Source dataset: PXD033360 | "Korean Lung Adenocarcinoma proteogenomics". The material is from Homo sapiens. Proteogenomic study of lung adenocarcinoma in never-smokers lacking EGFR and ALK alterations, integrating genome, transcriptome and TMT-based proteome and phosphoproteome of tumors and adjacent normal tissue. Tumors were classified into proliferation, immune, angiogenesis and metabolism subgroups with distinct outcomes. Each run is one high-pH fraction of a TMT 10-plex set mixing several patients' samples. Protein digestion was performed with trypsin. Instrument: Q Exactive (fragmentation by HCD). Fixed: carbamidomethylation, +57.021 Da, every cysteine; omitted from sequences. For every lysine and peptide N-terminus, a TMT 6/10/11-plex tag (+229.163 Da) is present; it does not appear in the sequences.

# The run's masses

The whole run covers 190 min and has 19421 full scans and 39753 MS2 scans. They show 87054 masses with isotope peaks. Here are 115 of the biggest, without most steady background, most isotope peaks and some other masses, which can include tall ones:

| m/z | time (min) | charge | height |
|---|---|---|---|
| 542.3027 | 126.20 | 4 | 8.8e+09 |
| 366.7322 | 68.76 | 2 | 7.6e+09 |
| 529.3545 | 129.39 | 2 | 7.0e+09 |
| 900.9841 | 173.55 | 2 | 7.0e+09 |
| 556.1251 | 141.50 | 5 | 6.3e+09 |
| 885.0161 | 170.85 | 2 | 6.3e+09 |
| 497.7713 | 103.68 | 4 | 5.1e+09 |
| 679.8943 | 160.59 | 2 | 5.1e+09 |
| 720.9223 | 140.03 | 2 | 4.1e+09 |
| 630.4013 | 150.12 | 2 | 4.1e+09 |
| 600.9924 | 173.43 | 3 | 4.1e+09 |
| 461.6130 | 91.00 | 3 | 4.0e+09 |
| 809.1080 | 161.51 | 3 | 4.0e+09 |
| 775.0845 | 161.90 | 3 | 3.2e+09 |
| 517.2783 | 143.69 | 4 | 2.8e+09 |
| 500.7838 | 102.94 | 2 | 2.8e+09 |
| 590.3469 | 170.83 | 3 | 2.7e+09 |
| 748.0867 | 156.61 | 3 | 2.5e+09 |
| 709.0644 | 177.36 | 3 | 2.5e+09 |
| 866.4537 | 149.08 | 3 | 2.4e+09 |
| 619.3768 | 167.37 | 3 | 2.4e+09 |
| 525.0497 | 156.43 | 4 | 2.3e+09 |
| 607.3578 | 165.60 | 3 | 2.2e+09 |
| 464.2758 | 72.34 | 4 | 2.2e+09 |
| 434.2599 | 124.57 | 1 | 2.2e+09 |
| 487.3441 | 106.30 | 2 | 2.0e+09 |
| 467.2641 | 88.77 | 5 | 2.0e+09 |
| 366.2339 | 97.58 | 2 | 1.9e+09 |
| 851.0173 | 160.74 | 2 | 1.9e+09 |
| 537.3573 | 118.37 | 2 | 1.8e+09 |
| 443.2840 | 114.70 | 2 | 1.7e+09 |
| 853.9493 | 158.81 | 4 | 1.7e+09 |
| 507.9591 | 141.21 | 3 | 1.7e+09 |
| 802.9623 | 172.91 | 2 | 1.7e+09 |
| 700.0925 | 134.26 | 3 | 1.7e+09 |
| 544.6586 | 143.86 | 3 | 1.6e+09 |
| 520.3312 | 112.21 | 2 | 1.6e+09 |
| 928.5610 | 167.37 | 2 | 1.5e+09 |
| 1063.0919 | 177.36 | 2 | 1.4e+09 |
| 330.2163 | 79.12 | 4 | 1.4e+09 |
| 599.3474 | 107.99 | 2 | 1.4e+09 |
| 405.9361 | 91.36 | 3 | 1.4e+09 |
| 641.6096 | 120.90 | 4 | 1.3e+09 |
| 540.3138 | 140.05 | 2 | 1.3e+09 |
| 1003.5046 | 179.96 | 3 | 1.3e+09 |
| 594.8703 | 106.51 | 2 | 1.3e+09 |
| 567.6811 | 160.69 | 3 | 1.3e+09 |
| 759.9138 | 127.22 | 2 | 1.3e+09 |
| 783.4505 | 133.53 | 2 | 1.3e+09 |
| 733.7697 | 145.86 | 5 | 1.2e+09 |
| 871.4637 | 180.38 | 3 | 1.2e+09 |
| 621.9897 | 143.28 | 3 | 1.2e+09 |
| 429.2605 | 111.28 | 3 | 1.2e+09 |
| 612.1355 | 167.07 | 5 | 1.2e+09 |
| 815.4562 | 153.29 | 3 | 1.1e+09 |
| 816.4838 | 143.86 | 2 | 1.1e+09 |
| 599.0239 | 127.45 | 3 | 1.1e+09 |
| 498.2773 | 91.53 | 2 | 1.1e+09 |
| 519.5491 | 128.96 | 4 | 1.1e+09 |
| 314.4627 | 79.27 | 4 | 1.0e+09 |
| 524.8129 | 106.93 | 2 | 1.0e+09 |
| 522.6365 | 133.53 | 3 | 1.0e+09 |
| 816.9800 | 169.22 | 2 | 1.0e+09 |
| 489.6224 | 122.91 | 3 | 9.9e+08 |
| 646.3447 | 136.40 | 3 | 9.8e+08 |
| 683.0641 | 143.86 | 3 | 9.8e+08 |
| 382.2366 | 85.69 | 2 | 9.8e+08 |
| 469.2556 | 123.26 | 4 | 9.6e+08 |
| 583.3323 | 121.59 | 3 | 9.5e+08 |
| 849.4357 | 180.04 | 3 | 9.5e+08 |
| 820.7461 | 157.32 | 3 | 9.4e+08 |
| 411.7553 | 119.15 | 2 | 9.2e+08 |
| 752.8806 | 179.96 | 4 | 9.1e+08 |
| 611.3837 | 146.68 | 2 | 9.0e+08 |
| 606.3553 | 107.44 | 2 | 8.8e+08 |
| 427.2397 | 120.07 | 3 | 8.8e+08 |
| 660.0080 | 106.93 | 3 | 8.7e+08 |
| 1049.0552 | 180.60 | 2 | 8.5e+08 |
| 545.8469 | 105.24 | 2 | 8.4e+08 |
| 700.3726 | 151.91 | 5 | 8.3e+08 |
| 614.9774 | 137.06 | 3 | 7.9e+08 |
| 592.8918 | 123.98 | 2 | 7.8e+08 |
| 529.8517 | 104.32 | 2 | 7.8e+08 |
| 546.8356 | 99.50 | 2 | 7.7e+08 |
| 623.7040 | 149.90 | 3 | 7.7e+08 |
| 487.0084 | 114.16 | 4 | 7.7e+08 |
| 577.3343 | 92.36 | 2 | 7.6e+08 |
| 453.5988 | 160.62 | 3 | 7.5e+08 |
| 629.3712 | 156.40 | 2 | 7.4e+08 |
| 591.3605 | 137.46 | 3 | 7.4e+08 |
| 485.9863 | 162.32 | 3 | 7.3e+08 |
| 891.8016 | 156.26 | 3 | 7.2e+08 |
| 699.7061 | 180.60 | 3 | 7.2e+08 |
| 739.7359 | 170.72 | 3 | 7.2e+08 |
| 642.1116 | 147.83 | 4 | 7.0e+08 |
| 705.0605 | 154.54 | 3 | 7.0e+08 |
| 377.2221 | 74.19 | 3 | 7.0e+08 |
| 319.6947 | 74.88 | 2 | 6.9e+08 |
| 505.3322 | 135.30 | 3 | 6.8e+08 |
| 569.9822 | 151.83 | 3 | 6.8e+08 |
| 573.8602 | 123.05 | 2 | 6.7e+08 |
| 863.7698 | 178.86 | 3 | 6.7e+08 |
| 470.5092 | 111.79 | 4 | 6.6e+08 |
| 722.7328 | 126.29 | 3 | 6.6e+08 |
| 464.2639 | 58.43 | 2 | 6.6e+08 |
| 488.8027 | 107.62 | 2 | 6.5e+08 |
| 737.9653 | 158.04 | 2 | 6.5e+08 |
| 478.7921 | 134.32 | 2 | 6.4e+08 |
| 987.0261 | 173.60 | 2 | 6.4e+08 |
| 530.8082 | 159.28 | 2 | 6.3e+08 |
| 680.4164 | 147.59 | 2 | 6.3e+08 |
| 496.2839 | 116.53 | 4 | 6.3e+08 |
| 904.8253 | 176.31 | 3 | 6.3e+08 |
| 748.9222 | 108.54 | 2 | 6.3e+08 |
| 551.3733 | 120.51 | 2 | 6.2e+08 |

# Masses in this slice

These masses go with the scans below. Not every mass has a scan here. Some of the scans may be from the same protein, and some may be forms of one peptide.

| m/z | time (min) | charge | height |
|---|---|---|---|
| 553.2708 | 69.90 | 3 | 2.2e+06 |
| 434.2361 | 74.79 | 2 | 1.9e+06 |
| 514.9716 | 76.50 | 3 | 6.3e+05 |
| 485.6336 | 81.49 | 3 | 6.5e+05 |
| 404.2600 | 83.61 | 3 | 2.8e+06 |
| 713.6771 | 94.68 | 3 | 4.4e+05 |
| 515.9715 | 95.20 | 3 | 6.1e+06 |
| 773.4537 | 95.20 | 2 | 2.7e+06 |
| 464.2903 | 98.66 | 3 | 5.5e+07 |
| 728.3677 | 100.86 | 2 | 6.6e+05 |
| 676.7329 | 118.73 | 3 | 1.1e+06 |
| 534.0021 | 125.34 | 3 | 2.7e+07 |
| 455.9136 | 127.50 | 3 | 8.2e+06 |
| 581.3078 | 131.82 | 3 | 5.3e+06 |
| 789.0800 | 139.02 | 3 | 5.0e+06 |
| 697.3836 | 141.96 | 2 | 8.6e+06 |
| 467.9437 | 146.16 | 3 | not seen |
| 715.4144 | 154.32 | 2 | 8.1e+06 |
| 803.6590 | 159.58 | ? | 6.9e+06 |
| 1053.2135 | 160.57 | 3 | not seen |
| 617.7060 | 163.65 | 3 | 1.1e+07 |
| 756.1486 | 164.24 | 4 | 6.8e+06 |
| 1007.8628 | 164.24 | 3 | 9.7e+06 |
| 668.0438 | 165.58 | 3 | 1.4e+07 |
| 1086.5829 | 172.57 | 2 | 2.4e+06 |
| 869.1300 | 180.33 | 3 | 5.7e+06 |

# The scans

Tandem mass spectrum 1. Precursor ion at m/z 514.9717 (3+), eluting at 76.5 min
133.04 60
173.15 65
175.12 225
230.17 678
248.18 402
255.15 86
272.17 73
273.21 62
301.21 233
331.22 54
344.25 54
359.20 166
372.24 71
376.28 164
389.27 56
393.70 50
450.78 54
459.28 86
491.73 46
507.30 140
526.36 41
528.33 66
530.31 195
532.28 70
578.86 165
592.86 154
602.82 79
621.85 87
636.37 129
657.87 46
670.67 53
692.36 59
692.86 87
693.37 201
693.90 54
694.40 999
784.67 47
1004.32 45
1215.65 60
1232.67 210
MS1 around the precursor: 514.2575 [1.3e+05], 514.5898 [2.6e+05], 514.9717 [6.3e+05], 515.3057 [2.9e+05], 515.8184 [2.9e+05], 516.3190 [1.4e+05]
Interpreted peaks:
  175.12 y1
  272.17 y2
  359.20 y3
  507.30 y7^2
  621.85 y10^2
  301.21 b1
  372.24 b2
  459.28 b3
  530.31 b4
  528.33 b7^2
  592.86 b8^2
  636.37 b9^2
  255.15 y2-NH3
  273.21 a1
  344.25 a2
  526.36 int(PAK)
  230.17 intact tag
First choice: AASAPAKESPR - secure, 99%
Source protein: Treacle protein (TCOF1, Q13428)

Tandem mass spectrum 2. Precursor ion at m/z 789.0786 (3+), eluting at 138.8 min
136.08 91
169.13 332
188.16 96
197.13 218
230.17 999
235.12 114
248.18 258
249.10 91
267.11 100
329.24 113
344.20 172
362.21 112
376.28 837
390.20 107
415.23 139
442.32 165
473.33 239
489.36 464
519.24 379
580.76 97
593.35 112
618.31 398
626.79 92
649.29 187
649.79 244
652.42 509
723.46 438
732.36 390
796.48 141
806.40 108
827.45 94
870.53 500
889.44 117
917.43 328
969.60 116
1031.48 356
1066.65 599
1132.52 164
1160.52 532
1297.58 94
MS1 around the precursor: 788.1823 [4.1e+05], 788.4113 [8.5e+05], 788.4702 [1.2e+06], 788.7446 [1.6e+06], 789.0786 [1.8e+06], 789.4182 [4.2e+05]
Interpreted peaks:
  376.28 y1
  489.36 y2
  652.42 y3
  723.46 y4
  870.53 y5
  969.60 y6
  1066.65 y7
  390.20 b1
  519.24 b2
  618.31 b3
  732.36 b4
  917.43 b6
  1031.48 b7
  1160.52 b8
  1297.58 b9
  649.29 b9^2
  362.21 a1
  889.44 a6
  1132.52 a8
  169.13 int(PV-CO)
  197.13 int(PV)
  235.12 int(HP)
  249.10 int(EH-H2O)
  267.11 int(EH)
  344.20 int(PVF)
  415.23 int(PVFA)
  136.08 imm Y
  230.17 intact tag
  649.79 b9^2 iso1
First choice: CEVNGQNEHPVFAYLK as its M+2 isotope - secure, 99%
Source protein: Glutathione peroxidase 2 (GPX2, P18283)

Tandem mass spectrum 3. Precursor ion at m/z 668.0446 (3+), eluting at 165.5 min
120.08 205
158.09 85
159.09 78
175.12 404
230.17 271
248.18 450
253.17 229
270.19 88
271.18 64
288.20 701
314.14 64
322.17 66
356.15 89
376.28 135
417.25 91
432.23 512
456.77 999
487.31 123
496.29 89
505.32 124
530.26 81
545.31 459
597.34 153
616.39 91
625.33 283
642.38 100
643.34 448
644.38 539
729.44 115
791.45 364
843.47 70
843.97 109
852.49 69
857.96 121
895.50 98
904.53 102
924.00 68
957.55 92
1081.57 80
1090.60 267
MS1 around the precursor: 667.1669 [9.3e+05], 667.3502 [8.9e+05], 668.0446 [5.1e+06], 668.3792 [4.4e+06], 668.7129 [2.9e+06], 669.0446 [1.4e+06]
Interpreted peaks:
  175.12 y1
  288.20 y2
  417.25 y3
  643.34 y5
  322.17 y5^2
  456.77 y7^2
  432.23 b2
  545.31 b3
  644.38 b4
  791.45 b5
  904.53 b6
  1090.60 b8
  857.96 b13^2
  158.09 y1-NH3
  270.19 y2-H2O
  271.18 y2-NH3
  625.33 y5-H2O
  895.50 y7-NH3
  1081.57 y9-NH3
  597.34 y10-H2O^2
  616.39 a4
  356.15 int(PEE)
  496.29 int(LRPE)
  120.08 imm F
  230.17 intact tag
First choice: SDLVFLADLRPEEIR - secure, 99%
Source protein: Carbohydrate sulfotransferase 14 (CHST14, Q8NCH0)

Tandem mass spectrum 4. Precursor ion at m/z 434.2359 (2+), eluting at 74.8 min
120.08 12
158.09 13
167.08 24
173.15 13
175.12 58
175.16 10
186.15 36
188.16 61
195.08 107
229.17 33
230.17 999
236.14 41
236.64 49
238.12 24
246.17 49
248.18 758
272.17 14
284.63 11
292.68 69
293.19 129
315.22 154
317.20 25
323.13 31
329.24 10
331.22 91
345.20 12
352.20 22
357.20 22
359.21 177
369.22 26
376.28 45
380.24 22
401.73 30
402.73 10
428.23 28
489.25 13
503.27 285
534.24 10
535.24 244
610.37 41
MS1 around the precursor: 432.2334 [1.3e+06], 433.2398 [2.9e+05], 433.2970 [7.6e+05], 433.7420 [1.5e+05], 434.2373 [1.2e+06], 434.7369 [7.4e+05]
Interpreted peaks: -
First choice: unknown

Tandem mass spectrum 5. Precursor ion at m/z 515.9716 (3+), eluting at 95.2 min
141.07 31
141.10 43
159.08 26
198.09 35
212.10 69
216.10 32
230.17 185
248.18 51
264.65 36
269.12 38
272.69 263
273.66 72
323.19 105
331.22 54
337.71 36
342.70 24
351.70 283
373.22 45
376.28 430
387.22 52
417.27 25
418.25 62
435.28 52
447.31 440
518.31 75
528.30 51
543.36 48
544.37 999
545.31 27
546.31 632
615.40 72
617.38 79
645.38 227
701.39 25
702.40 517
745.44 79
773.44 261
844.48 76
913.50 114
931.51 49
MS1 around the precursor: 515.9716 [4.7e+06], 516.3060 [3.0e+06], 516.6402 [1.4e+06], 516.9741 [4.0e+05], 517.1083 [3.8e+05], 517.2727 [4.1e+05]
Interpreted peaks:
  376.28 y1
  447.31 y2
  544.37 y3
  272.69 y3^2
  615.40 y4
  331.22 b1
  418.25 b2
  546.31 b3
  645.38 b4
  702.40 b5
  773.44 b6
  844.48 b7
  931.51 b8
  528.30 b3-H2O
  913.50 b8-H2O
  518.31 a3
  617.38 a4
  745.44 a6
  141.07 int(AS-H2O)
  159.08 int(AS)
  198.09 int(SQ-H2O)
  216.10 int(SQ)
  230.17 intact tag
First choice: TSQVGAASAPAK - secure, 99%
Source protein: Treacle protein (TCOF1, Q13428)

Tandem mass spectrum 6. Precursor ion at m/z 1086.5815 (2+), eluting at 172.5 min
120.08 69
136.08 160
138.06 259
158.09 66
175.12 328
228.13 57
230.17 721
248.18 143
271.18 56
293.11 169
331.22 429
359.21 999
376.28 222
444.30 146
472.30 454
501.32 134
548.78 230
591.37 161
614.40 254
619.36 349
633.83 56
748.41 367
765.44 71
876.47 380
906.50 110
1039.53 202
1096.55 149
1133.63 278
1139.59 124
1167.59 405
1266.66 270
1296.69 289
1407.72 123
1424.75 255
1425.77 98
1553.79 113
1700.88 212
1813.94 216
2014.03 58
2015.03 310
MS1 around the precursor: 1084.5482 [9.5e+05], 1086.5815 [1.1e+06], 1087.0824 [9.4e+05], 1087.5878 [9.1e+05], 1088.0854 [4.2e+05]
Interpreted peaks:
  175.12 y1
  501.32 y4
  614.40 y5
  906.50 y7
  1133.63 y10
  1296.69 y11
  1424.75 y12
  1553.79 y13
  1700.88 y14
  1813.94 y15
  359.21 b1
  472.30 b2
  619.36 b3
  748.41 b4
  876.47 b5
  1039.53 b6
  1096.55 b7
  1167.59 b8
  1266.66 b9
  158.09 y1-NH3
  271.18 y2-NH3
  1407.72 y12-NH3
  331.22 a1
  444.30 a2
  591.37 a3
  1139.59 a8
  228.13 int(IN)
  293.11 int(YE)
  120.08 imm F
  136.08 imm Y
  230.17 intact tag
First choice: ELFEQYGAVYEINVLR - secure, 99%
Source protein: CUGBP Elav-like family member 1 (CELF1, Q92879)

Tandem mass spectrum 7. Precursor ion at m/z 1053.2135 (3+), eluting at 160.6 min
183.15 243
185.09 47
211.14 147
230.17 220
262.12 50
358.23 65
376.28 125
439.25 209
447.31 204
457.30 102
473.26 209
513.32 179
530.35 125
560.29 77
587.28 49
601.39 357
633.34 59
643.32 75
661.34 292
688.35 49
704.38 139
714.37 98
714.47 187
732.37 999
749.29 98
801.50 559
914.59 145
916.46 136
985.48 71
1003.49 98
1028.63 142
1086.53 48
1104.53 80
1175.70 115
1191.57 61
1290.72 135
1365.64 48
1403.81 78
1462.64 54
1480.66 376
Interpreted peaks:
  376.28 y1
  447.31 y2
  358.23 b1
  473.26 b2
  560.29 b3
  661.34 b4
  732.37 b5
  916.46 b7
  1003.49 b8
  1104.53 b9
  1191.57 b10
  1365.64 b12
  1480.66 b13
  530.35 y3-CH4SO
  601.39 y4-CH4SO
  714.47 y5-CH4SO
  801.50 y6-CH4SO
  914.59 y7-CH4SO
  1028.63 y8-CH4SO
  1175.70 y9-CH4SO
  1290.72 y10-CH4SO
  1403.81 y11-CH4SO
  643.32 b4-H2O
  714.37 b5-H2O
  985.48 b8-H2O
  1086.53 b9-H2O
  1462.64 b13-H2O
  633.34 a4
  704.38 a5
  183.15 int(PI-CO)
  185.09 int(PS)
  211.14 int(PI)
  262.12 int(FN)
  439.25 int(DPIL)
  230.17 intact tag
First choice: QDSTAPSSTSSSDPILDFNISLAM(+15.99)AK - probable, 85%; alternatively QDSTAPSSTSSSDP(+15.99)ILDFNISLAMAK - outside chance, 5%
These differ only in where the modification sits.
Source protein: Na(+)/H(+) exchange regulatory cofactor NHE-RF1 (NHERF1, O14745)

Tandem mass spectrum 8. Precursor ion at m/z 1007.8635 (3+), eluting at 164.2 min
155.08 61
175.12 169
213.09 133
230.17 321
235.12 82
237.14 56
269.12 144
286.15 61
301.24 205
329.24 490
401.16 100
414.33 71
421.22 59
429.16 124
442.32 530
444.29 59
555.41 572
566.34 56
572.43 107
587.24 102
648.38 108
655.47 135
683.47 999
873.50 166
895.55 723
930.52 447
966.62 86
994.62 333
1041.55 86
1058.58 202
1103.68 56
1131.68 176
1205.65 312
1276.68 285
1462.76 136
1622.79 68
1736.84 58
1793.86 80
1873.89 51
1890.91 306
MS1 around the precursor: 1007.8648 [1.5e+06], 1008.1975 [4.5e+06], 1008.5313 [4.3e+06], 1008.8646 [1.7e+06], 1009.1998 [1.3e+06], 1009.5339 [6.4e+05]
Interpreted peaks:
  175.12 y1
  444.29 y4
  648.38 y6
  873.50 y8
  930.52 y9
  1058.58 y10
  1205.65 y11
  1276.68 y12
  1462.76 y13
  1622.79 y14
  1736.84 y15
  1793.86 y16
  1890.91 y17
  329.24 b1
  442.32 b2
  555.41 b3
  683.47 b4
  895.55 b6
  994.62 b7
  1131.68 b8
  566.34 b8^2
  1041.55 y10-NH3
  1873.89 y17-NH3
  301.24 a1
  414.33 a2
  655.47 a4
  966.62 a7
  1103.68 a8
  155.08 int(PG)
  213.09 int(PD)
  235.12 int(HP)
  237.14 int(VH)
  269.12 int(PGN)
  429.16 int(PGNC)
  230.17 intact tag
First choice: VILQPDVHPGNCWAFQGPQGFAVVR - secure, 99%
Source protein: SUN domain-containing protein 2 (SUN2, Q9UH99)

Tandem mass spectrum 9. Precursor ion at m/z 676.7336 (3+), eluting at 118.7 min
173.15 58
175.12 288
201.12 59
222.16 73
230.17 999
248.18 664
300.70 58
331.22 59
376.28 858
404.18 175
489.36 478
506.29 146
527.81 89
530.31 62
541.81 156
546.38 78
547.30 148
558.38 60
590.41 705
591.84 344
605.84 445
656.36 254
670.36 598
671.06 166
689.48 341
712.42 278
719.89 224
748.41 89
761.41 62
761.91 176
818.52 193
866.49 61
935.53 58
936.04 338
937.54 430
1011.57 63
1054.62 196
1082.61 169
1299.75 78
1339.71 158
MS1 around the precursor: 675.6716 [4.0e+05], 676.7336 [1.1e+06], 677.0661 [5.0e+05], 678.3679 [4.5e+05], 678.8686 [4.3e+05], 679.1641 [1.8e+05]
Interpreted peaks:
  376.28 y1
  489.36 y2
  590.41 y3
  689.48 y4
  818.52 y5
  1299.75 y11
  331.22 b1
  300.70 b3^2
  1011.57 b8
  506.29 b8^2
  1082.61 b9
  541.81 b9^2
  605.84 b10^2
  1339.71 b11
  670.36 b11^2
  719.89 b12^2
  712.42 b4-NH3
  866.49 b6-NH3
  937.54 b7-NH3
  761.41 b13-H2O^2
  1054.62 a9
  671.06 prec-NH3^3
  201.12 int(VT)
  230.17 intact tag
First choice: TLREPGAGAQEVTLK - secure, 99%
Source protein: Protein FAM171A1 (FAM171A1, Q5VUB5)

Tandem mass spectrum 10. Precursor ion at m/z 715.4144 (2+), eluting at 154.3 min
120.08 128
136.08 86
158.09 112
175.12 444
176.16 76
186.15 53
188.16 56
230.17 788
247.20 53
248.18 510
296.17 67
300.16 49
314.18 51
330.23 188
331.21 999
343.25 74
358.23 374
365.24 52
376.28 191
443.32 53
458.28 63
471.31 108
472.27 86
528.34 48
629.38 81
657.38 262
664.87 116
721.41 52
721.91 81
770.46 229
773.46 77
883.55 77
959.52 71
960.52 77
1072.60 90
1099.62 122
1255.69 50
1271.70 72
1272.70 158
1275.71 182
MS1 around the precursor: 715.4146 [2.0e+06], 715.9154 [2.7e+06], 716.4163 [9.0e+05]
Interpreted peaks:
  175.12 y1
  331.21 y3
  773.46 y7
  959.52 y9
  1072.60 y10
  358.23 b1
  471.31 b2
  528.34 b3
  657.38 b4
  770.46 b5
  883.55 b6
  1099.62 b8
  158.09 y1-NH3
  314.18 y3-NH3
  330.23 a1
  443.32 a2
  629.38 a4
  300.16 int(LGE)
  230.17 intact tag
  960.52 y9 iso1
First choice: QLGELLTDGVR - secure, 99%
Source protein: Interferon regulatory factor 2-binding protein 1 (IRF2BP1, Q8IU81)

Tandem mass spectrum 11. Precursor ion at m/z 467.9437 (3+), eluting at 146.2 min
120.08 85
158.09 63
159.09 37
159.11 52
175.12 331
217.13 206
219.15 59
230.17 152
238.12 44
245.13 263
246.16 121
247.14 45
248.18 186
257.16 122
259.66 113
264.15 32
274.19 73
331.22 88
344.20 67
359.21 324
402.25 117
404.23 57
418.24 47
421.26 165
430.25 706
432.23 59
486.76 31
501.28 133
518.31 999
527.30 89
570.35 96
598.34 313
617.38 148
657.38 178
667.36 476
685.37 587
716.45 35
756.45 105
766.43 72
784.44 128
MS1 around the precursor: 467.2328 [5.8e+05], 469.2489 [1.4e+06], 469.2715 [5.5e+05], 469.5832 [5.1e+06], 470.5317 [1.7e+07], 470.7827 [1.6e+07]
Interpreted peaks: -
First choice: no confident match

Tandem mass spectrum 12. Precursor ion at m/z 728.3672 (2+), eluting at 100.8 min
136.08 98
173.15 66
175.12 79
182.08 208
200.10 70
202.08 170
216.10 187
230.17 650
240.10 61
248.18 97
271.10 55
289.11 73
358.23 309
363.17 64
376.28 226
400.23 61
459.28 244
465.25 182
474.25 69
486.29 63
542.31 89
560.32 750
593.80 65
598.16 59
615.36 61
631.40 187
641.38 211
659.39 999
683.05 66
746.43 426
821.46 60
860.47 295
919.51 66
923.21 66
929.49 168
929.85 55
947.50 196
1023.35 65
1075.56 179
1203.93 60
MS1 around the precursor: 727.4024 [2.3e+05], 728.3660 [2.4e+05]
Interpreted peaks:
  182.08 y1
  358.23 b1
  459.28 b2
  560.32 b3
  659.39 b4
  746.43 b5
  860.47 b6
  947.50 b7
  1075.56 b8
  363.17 y3-H2O
  542.31 b3-H2O
  641.38 b4-H2O
  929.49 b7-H2O
  631.40 a4
  919.51 a7
  200.10 int(QA)
  202.08 int(SN)
  216.10 int(SQ)
  271.10 int(SNS-H2O)
  289.11 int(SNS)
  136.08 imm Y
  230.17 intact tag
First choice: QTTVSNSQQAY - secure, 99%
Source protein: 14-3-3 protein beta/alpha (YWHAB, P31946)

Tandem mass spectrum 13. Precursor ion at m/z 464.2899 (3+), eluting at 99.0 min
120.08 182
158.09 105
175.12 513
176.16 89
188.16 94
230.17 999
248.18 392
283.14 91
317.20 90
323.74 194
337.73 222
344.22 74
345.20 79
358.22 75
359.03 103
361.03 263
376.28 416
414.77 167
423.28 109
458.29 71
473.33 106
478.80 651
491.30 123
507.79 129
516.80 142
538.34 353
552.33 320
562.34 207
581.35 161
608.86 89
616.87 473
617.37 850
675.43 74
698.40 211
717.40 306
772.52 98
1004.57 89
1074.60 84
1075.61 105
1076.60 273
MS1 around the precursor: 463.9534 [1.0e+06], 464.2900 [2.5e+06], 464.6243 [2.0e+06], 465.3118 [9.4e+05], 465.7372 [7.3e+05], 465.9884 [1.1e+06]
Interpreted peaks:
  175.12 y1
  717.40 y6
  317.20 b1
  337.73 b2^2
  414.77 b4^2
  478.80 b5^2
  552.33 b6^2
  158.09 y1-NH3
  458.29 prec-H2O^3
  283.14 int(PGQ)
  120.08 imm F
  230.17 intact tag
First choice: SKPGQFIR - secure, 99%
Source protein: Na(+)/H(+) exchange regulatory cofactor NHE-RF1 (NHERF1, O14745)

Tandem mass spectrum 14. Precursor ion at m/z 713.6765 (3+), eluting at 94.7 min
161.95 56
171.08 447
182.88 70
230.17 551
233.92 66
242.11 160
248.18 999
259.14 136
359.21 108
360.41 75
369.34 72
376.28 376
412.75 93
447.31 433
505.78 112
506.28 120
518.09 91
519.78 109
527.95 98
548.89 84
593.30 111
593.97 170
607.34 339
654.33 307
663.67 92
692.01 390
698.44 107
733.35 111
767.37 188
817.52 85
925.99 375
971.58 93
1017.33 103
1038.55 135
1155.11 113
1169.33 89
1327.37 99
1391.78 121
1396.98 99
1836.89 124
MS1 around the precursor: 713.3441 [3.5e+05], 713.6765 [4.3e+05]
Interpreted peaks: -
First choice: none found

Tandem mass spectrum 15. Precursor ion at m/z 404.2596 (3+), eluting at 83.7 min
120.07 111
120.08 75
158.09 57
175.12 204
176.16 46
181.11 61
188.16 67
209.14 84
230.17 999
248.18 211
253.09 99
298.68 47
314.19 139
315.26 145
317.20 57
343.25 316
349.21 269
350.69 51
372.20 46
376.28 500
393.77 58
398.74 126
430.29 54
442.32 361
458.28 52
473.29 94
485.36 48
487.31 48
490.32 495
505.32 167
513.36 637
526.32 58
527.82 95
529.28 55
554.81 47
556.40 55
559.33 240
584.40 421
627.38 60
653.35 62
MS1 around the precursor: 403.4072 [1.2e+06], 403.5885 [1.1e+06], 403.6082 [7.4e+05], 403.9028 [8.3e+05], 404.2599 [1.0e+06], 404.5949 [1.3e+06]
Interpreted peaks:
  376.28 y1
  490.32 y2
  627.38 y3
  314.19 y3^2
  343.25 b1
  442.32 b2
  513.36 b3
  584.40 b4
  473.29 y2-NH3
  315.26 a1
  485.36 a3
  556.40 a4
  230.17 intact tag
First choice: IVAAHNK - secure, 99%
Source protein: Small ribosomal subunit protein bS16m (MRPS16, Q9Y3D3)

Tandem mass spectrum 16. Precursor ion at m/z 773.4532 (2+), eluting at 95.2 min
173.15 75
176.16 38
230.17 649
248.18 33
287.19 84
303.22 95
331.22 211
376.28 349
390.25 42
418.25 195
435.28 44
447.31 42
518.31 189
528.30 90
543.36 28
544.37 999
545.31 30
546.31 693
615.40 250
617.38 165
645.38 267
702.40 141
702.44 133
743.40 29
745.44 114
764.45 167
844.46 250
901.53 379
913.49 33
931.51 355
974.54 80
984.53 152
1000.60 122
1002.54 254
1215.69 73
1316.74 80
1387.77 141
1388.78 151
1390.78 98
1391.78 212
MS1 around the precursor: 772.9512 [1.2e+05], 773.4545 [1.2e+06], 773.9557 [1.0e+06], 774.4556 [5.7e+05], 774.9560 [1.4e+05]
The same neutral mass as scan 5, at another charge and at about the same time. The peaks in common include scan 5's b3, b4, b5, b8, y1, y2, y3 and y4.
Interpreted peaks:
  376.28 y1
  447.31 y2
  544.37 y3
  615.40 y4
  702.44 y5
  901.53 y8
  1000.60 y9
  1215.69 y11
  331.22 b1
  418.25 b2
  546.31 b3
  645.38 b4
  702.40 b5
  931.51 b8
  1002.54 b9
  528.30 b3-H2O
  913.49 b8-H2O
  984.53 b9-H2O
  303.22 a1
  390.25 a2
  518.31 a3
  617.38 a4
  974.54 a9
  764.45 prec-H2O^2
  230.17 intact tag
First choice: TSQVGAASAPAK - secure, 99%
Source protein: Treacle protein (TCOF1, Q13428)

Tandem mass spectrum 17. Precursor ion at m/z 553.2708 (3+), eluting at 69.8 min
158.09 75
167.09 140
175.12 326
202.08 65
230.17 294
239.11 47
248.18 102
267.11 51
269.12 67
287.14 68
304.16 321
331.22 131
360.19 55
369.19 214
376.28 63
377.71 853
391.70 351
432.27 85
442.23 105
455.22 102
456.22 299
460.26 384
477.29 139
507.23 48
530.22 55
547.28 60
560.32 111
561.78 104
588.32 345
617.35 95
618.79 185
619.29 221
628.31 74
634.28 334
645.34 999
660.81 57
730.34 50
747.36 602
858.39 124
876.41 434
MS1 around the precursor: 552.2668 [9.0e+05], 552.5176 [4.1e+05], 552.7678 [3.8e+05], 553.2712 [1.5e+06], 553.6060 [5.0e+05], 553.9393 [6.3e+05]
Interpreted peaks:
  175.12 y1
  304.16 y2
  634.28 y5
  747.36 y6
  876.41 y7
  507.23 y8^2
  331.22 b1
  460.26 b2
  588.32 b3
  645.34 b4
  391.70 b5^2
  456.22 b6^2
  158.09 y1-NH3
  287.14 y2-NH3
  530.22 y4-NH3
  730.34 y6-NH3
  858.39 y7-H2O
  628.31 b4-NH3
  432.27 a2
  560.32 a3
  617.35 a4
  202.08 int(SN)
  239.11 int(HE-CO)
  267.11 int(HE)
  230.17 intact tag
First choice: TEQGHELSNEER - secure, 99%
Source protein: 14-3-3 protein beta/alpha (YWHAB, P31946)

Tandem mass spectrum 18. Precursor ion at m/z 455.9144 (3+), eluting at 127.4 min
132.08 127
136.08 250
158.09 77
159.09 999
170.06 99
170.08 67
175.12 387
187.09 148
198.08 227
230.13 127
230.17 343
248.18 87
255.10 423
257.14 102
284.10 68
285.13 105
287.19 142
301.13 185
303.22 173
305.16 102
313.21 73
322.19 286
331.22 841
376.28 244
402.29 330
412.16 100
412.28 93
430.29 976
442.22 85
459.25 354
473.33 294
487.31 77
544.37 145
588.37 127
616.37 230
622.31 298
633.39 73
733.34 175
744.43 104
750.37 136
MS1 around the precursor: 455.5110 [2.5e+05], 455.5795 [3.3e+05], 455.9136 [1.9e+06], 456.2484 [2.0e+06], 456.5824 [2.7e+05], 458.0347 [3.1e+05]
Interpreted peaks:
  175.12 y1
  322.19 y2
  459.25 y3
  230.13 y3^2
  622.31 y4
  750.37 y5
  331.22 b1
  430.29 b2
  616.37 b3
  744.43 b4
  158.09 y1-NH3
  305.16 y2-NH3
  442.22 y3-NH3
  733.34 y5-NH3
  412.28 b2-H2O
  303.22 a1
  402.29 a2
  588.37 a3
  257.14 int(HF-CO)
  285.13 int(HF)
  301.13 int(YH)
  136.08 imm Y
  159.09 imm W
  230.17 intact tag
First choice: TVWQYHFR - secure, 99%
Source protein: Tyrosine-protein phosphatase non-receptor type 11 (PTPN11, Q06124)

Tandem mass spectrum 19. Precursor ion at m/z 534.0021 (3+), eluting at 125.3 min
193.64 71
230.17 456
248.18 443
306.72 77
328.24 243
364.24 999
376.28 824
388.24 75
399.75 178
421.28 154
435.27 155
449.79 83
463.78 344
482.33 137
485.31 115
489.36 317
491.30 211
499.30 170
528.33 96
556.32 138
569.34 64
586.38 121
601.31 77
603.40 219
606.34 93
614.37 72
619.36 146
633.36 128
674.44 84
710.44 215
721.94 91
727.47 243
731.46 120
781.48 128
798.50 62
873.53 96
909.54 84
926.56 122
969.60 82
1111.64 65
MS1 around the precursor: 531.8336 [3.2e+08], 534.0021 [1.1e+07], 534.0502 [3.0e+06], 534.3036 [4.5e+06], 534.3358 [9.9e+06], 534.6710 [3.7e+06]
Interpreted peaks:
  376.28 y1
  489.36 y2
  603.40 y3
  674.44 y4
  731.46 y5
  873.53 y7
  193.64 b1^2
  306.72 b3^2
  727.47 b4
  364.24 b4^2
  798.50 b5
  399.75 b5^2
  435.27 b6^2
  926.56 b7
  463.78 b7^2
  499.30 b8^2
  1111.64 b9
  556.32 b9^2
  586.38 y3-NH3
  482.33 b2-NH3
  710.44 b4-NH3
  781.48 b5-NH3
  909.54 b7-NH3
  528.33 prec-NH3^3
  230.17 intact tag
First choice: RILDAAGANLK - secure, 99%
Source protein: Glyoxylate reductase/hydroxypyruvate reductase (GRHPR, Q9UBQ7)

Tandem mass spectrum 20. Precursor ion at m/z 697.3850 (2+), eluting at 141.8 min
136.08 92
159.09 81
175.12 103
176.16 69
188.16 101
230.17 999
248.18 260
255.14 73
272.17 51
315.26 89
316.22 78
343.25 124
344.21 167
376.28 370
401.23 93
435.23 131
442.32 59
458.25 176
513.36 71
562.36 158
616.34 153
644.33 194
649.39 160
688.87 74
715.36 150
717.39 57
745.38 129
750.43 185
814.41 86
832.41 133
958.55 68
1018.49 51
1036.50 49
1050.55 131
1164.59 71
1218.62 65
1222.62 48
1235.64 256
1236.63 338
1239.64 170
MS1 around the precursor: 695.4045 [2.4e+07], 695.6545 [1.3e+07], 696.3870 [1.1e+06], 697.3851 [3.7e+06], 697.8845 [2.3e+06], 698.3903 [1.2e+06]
Interpreted peaks:
  376.28 y1
  562.36 y2
  649.39 y3
  750.43 y4
  1050.55 y7
  344.21 b1
  401.23 b2
  458.25 b3
  644.33 b4
  745.38 b5
  832.41 b6
  1018.49 b7
  814.41 b6-H2O
  316.22 a1
  616.34 a4
  717.39 a5
  688.87 prec-NH3^2
  159.09 imm W
  230.17 intact tag
First choice: NGGWTSWK - secure, 99%
Source protein: Glyoxylate reductase/hydroxypyruvate reductase (GRHPR, Q9UBQ7)

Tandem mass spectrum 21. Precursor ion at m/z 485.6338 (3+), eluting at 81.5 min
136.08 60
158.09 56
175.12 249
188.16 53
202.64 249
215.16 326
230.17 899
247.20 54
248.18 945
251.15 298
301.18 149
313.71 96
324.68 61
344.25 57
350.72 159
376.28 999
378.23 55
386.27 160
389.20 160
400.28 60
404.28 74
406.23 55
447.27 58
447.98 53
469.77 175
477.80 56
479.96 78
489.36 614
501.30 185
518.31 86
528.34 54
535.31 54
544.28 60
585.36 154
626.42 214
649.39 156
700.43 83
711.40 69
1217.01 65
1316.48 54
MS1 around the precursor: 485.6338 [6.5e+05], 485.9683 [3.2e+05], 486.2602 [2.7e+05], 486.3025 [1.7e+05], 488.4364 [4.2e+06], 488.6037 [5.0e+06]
Interpreted peaks:
  376.28 y1
  489.36 y2
  626.42 y3
  313.71 y3^2
  477.80 y7^2
  535.31 y8^2
  386.27 b1
  501.30 b2
  251.15 b2^2
  711.40 b5-NH3
  406.23 b6-H2O^2
  479.96 prec-NH3^3
  230.17 intact tag
First choice: RN(+0.98)GAVTHIK - secure, 98%
Source protein: Tyrosine-protein phosphatase non-receptor type 11 (PTPN11, Q06124)

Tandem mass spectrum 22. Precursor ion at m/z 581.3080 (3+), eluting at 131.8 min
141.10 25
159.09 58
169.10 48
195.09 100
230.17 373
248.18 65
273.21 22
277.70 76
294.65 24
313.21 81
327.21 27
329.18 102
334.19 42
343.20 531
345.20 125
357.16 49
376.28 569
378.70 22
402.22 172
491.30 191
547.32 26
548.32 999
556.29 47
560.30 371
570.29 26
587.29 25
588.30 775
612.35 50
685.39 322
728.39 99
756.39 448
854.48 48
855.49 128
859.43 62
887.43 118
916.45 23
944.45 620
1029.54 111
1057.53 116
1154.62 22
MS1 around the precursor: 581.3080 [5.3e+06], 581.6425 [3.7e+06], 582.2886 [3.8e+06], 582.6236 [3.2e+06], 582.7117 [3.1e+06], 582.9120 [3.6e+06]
Interpreted peaks:
  376.28 y1
  491.30 y2
  548.32 y3
  685.39 y4
  343.20 y4^2
  855.49 y6
  1154.62 y9
  345.20 b1
  402.22 b2
  588.30 b3
  756.39 b5
  887.43 b6
  944.45 b7
  1057.53 b8
  334.19 y4-H2O^2
  570.29 b3-H2O
  560.30 a3
  728.39 a5
  859.43 a6
  916.45 a7
  1029.54 a8
  141.10 int(PA-CO)
  169.10 int(PA)
  195.09 int(HG)
  357.16 int(PAMG)
  159.09 imm W
  230.17 intact tag
First choice: DGWPAMGIHGDK - secure, 99%
Source protein: Probable ATP-dependent RNA helicase DDX5 (DDX5, P17844)

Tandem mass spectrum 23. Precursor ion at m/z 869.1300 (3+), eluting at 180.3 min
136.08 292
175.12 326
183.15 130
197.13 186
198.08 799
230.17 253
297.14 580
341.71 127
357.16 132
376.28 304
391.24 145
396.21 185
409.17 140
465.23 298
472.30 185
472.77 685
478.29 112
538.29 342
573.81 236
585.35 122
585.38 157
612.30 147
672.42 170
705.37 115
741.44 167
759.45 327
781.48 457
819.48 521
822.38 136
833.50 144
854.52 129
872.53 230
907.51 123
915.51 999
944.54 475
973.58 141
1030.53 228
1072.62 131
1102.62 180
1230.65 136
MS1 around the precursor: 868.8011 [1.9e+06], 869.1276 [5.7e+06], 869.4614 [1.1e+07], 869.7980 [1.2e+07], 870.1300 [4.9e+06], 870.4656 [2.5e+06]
Interpreted peaks:
  175.12 y1
  705.37 y6
  915.51 y8
  1030.53 y9
  1230.65 y11
  472.30 b2
  585.38 b3
  672.42 b4
  759.45 b5
  872.53 b6
  973.58 b7
  1102.62 b8
  741.44 b5-H2O
  854.52 b6-H2O
  230.17 intact tag
First choice: ELLSSLTECLTVDPLSASVWR - secure, 99%
Source protein: Transmembrane protein 214 (TMEM214, Q6NUQ4)

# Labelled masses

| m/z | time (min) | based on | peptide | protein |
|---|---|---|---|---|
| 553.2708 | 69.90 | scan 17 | TEQGHELSNEER | YWHAB |
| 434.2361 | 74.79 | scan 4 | no label | - |
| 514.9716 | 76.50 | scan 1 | AASAPAKESPR | TCOF1 |
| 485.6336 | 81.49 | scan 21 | RN(+0.98)GAVTHIK | PTPN11 |
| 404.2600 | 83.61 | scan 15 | IVAAHNK | MRPS16 |
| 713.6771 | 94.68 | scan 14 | no label | - |
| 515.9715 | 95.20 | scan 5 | TSQVGAASAPAK | TCOF1 |
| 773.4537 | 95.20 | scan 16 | TSQVGAASAPAK | TCOF1 |
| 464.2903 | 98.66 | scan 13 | SKPGQFIR | NHERF1 |
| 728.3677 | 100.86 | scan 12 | QTTVSNSQQAY | YWHAB |
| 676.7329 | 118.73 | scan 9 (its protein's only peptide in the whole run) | TLREPGAGAQEVTLK | FAM171A1 (rests on one peptide) |
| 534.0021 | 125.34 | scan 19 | RILDAAGANLK | GRHPR |
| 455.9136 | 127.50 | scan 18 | TVWQYHFR | PTPN11 |
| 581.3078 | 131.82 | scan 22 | DGWPAMGIHGDK | DDX5 |
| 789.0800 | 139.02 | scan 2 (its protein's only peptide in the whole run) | CEVNGQNEHPVFAYLK as its M+2 isotope | GPX2 (rests on one peptide) |
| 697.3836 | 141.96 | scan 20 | NGGWTSWK | GRHPR |
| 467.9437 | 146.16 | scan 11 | no label | - |
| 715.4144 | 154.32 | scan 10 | QLGELLTDGVR | IRF2BP1 |
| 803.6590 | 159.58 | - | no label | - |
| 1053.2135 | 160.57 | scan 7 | QDSTAPSSTSSSDPILDFNISLAM(+15.99)AK (site uncertain) | NHERF1 |
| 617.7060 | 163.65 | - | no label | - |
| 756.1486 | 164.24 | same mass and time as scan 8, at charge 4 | VILQPDVHPGNCWAFQGPQGFAVVR | SUN2 |
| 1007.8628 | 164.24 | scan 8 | VILQPDVHPGNCWAFQGPQGFAVVR | SUN2 |
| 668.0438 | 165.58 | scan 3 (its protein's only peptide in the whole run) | SDLVFLADLRPEEIR | CHST14 (rests on one peptide) |
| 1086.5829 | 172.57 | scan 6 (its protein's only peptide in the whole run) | ELFEQYGAVYEINVLR | CELF1 (rests on one peptide) |
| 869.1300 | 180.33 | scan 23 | ELLSSLTECLTVDPLSASVWR | TMEM214 |

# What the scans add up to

- Scans 1, 5 and 16: 2 peptides of Treacle protein (TCOF1, Q13428). These scans cover residues 368-383 of its 1488 residues.
- Scans 7 and 13: 2 peptides of Na(+)/H(+) exchange regulatory cofactor NHE-RF1 (NHERF1, O14745). These scans cover residues 173-180 and 306-331 of its 358 residues.
- Scans 12 and 17: 2 peptides of 14-3-3 protein beta/alpha (YWHAB, P31946). These scans cover residues 32-43 and 141-151 of its 246 residues.
- Scans 18 and 21: 2 peptides of Tyrosine-protein phosphatase non-receptor type 11 (PTPN11, Q06124). These scans cover residues 47-55 and 414-421 of its 593 residues.
- Scans 19 and 20: 2 peptides of Glyoxylate reductase/hydroxypyruvate reductase (GRHPR, Q9UBQ7). These scans cover residues 66-76 and 135-142 of its 328 residues.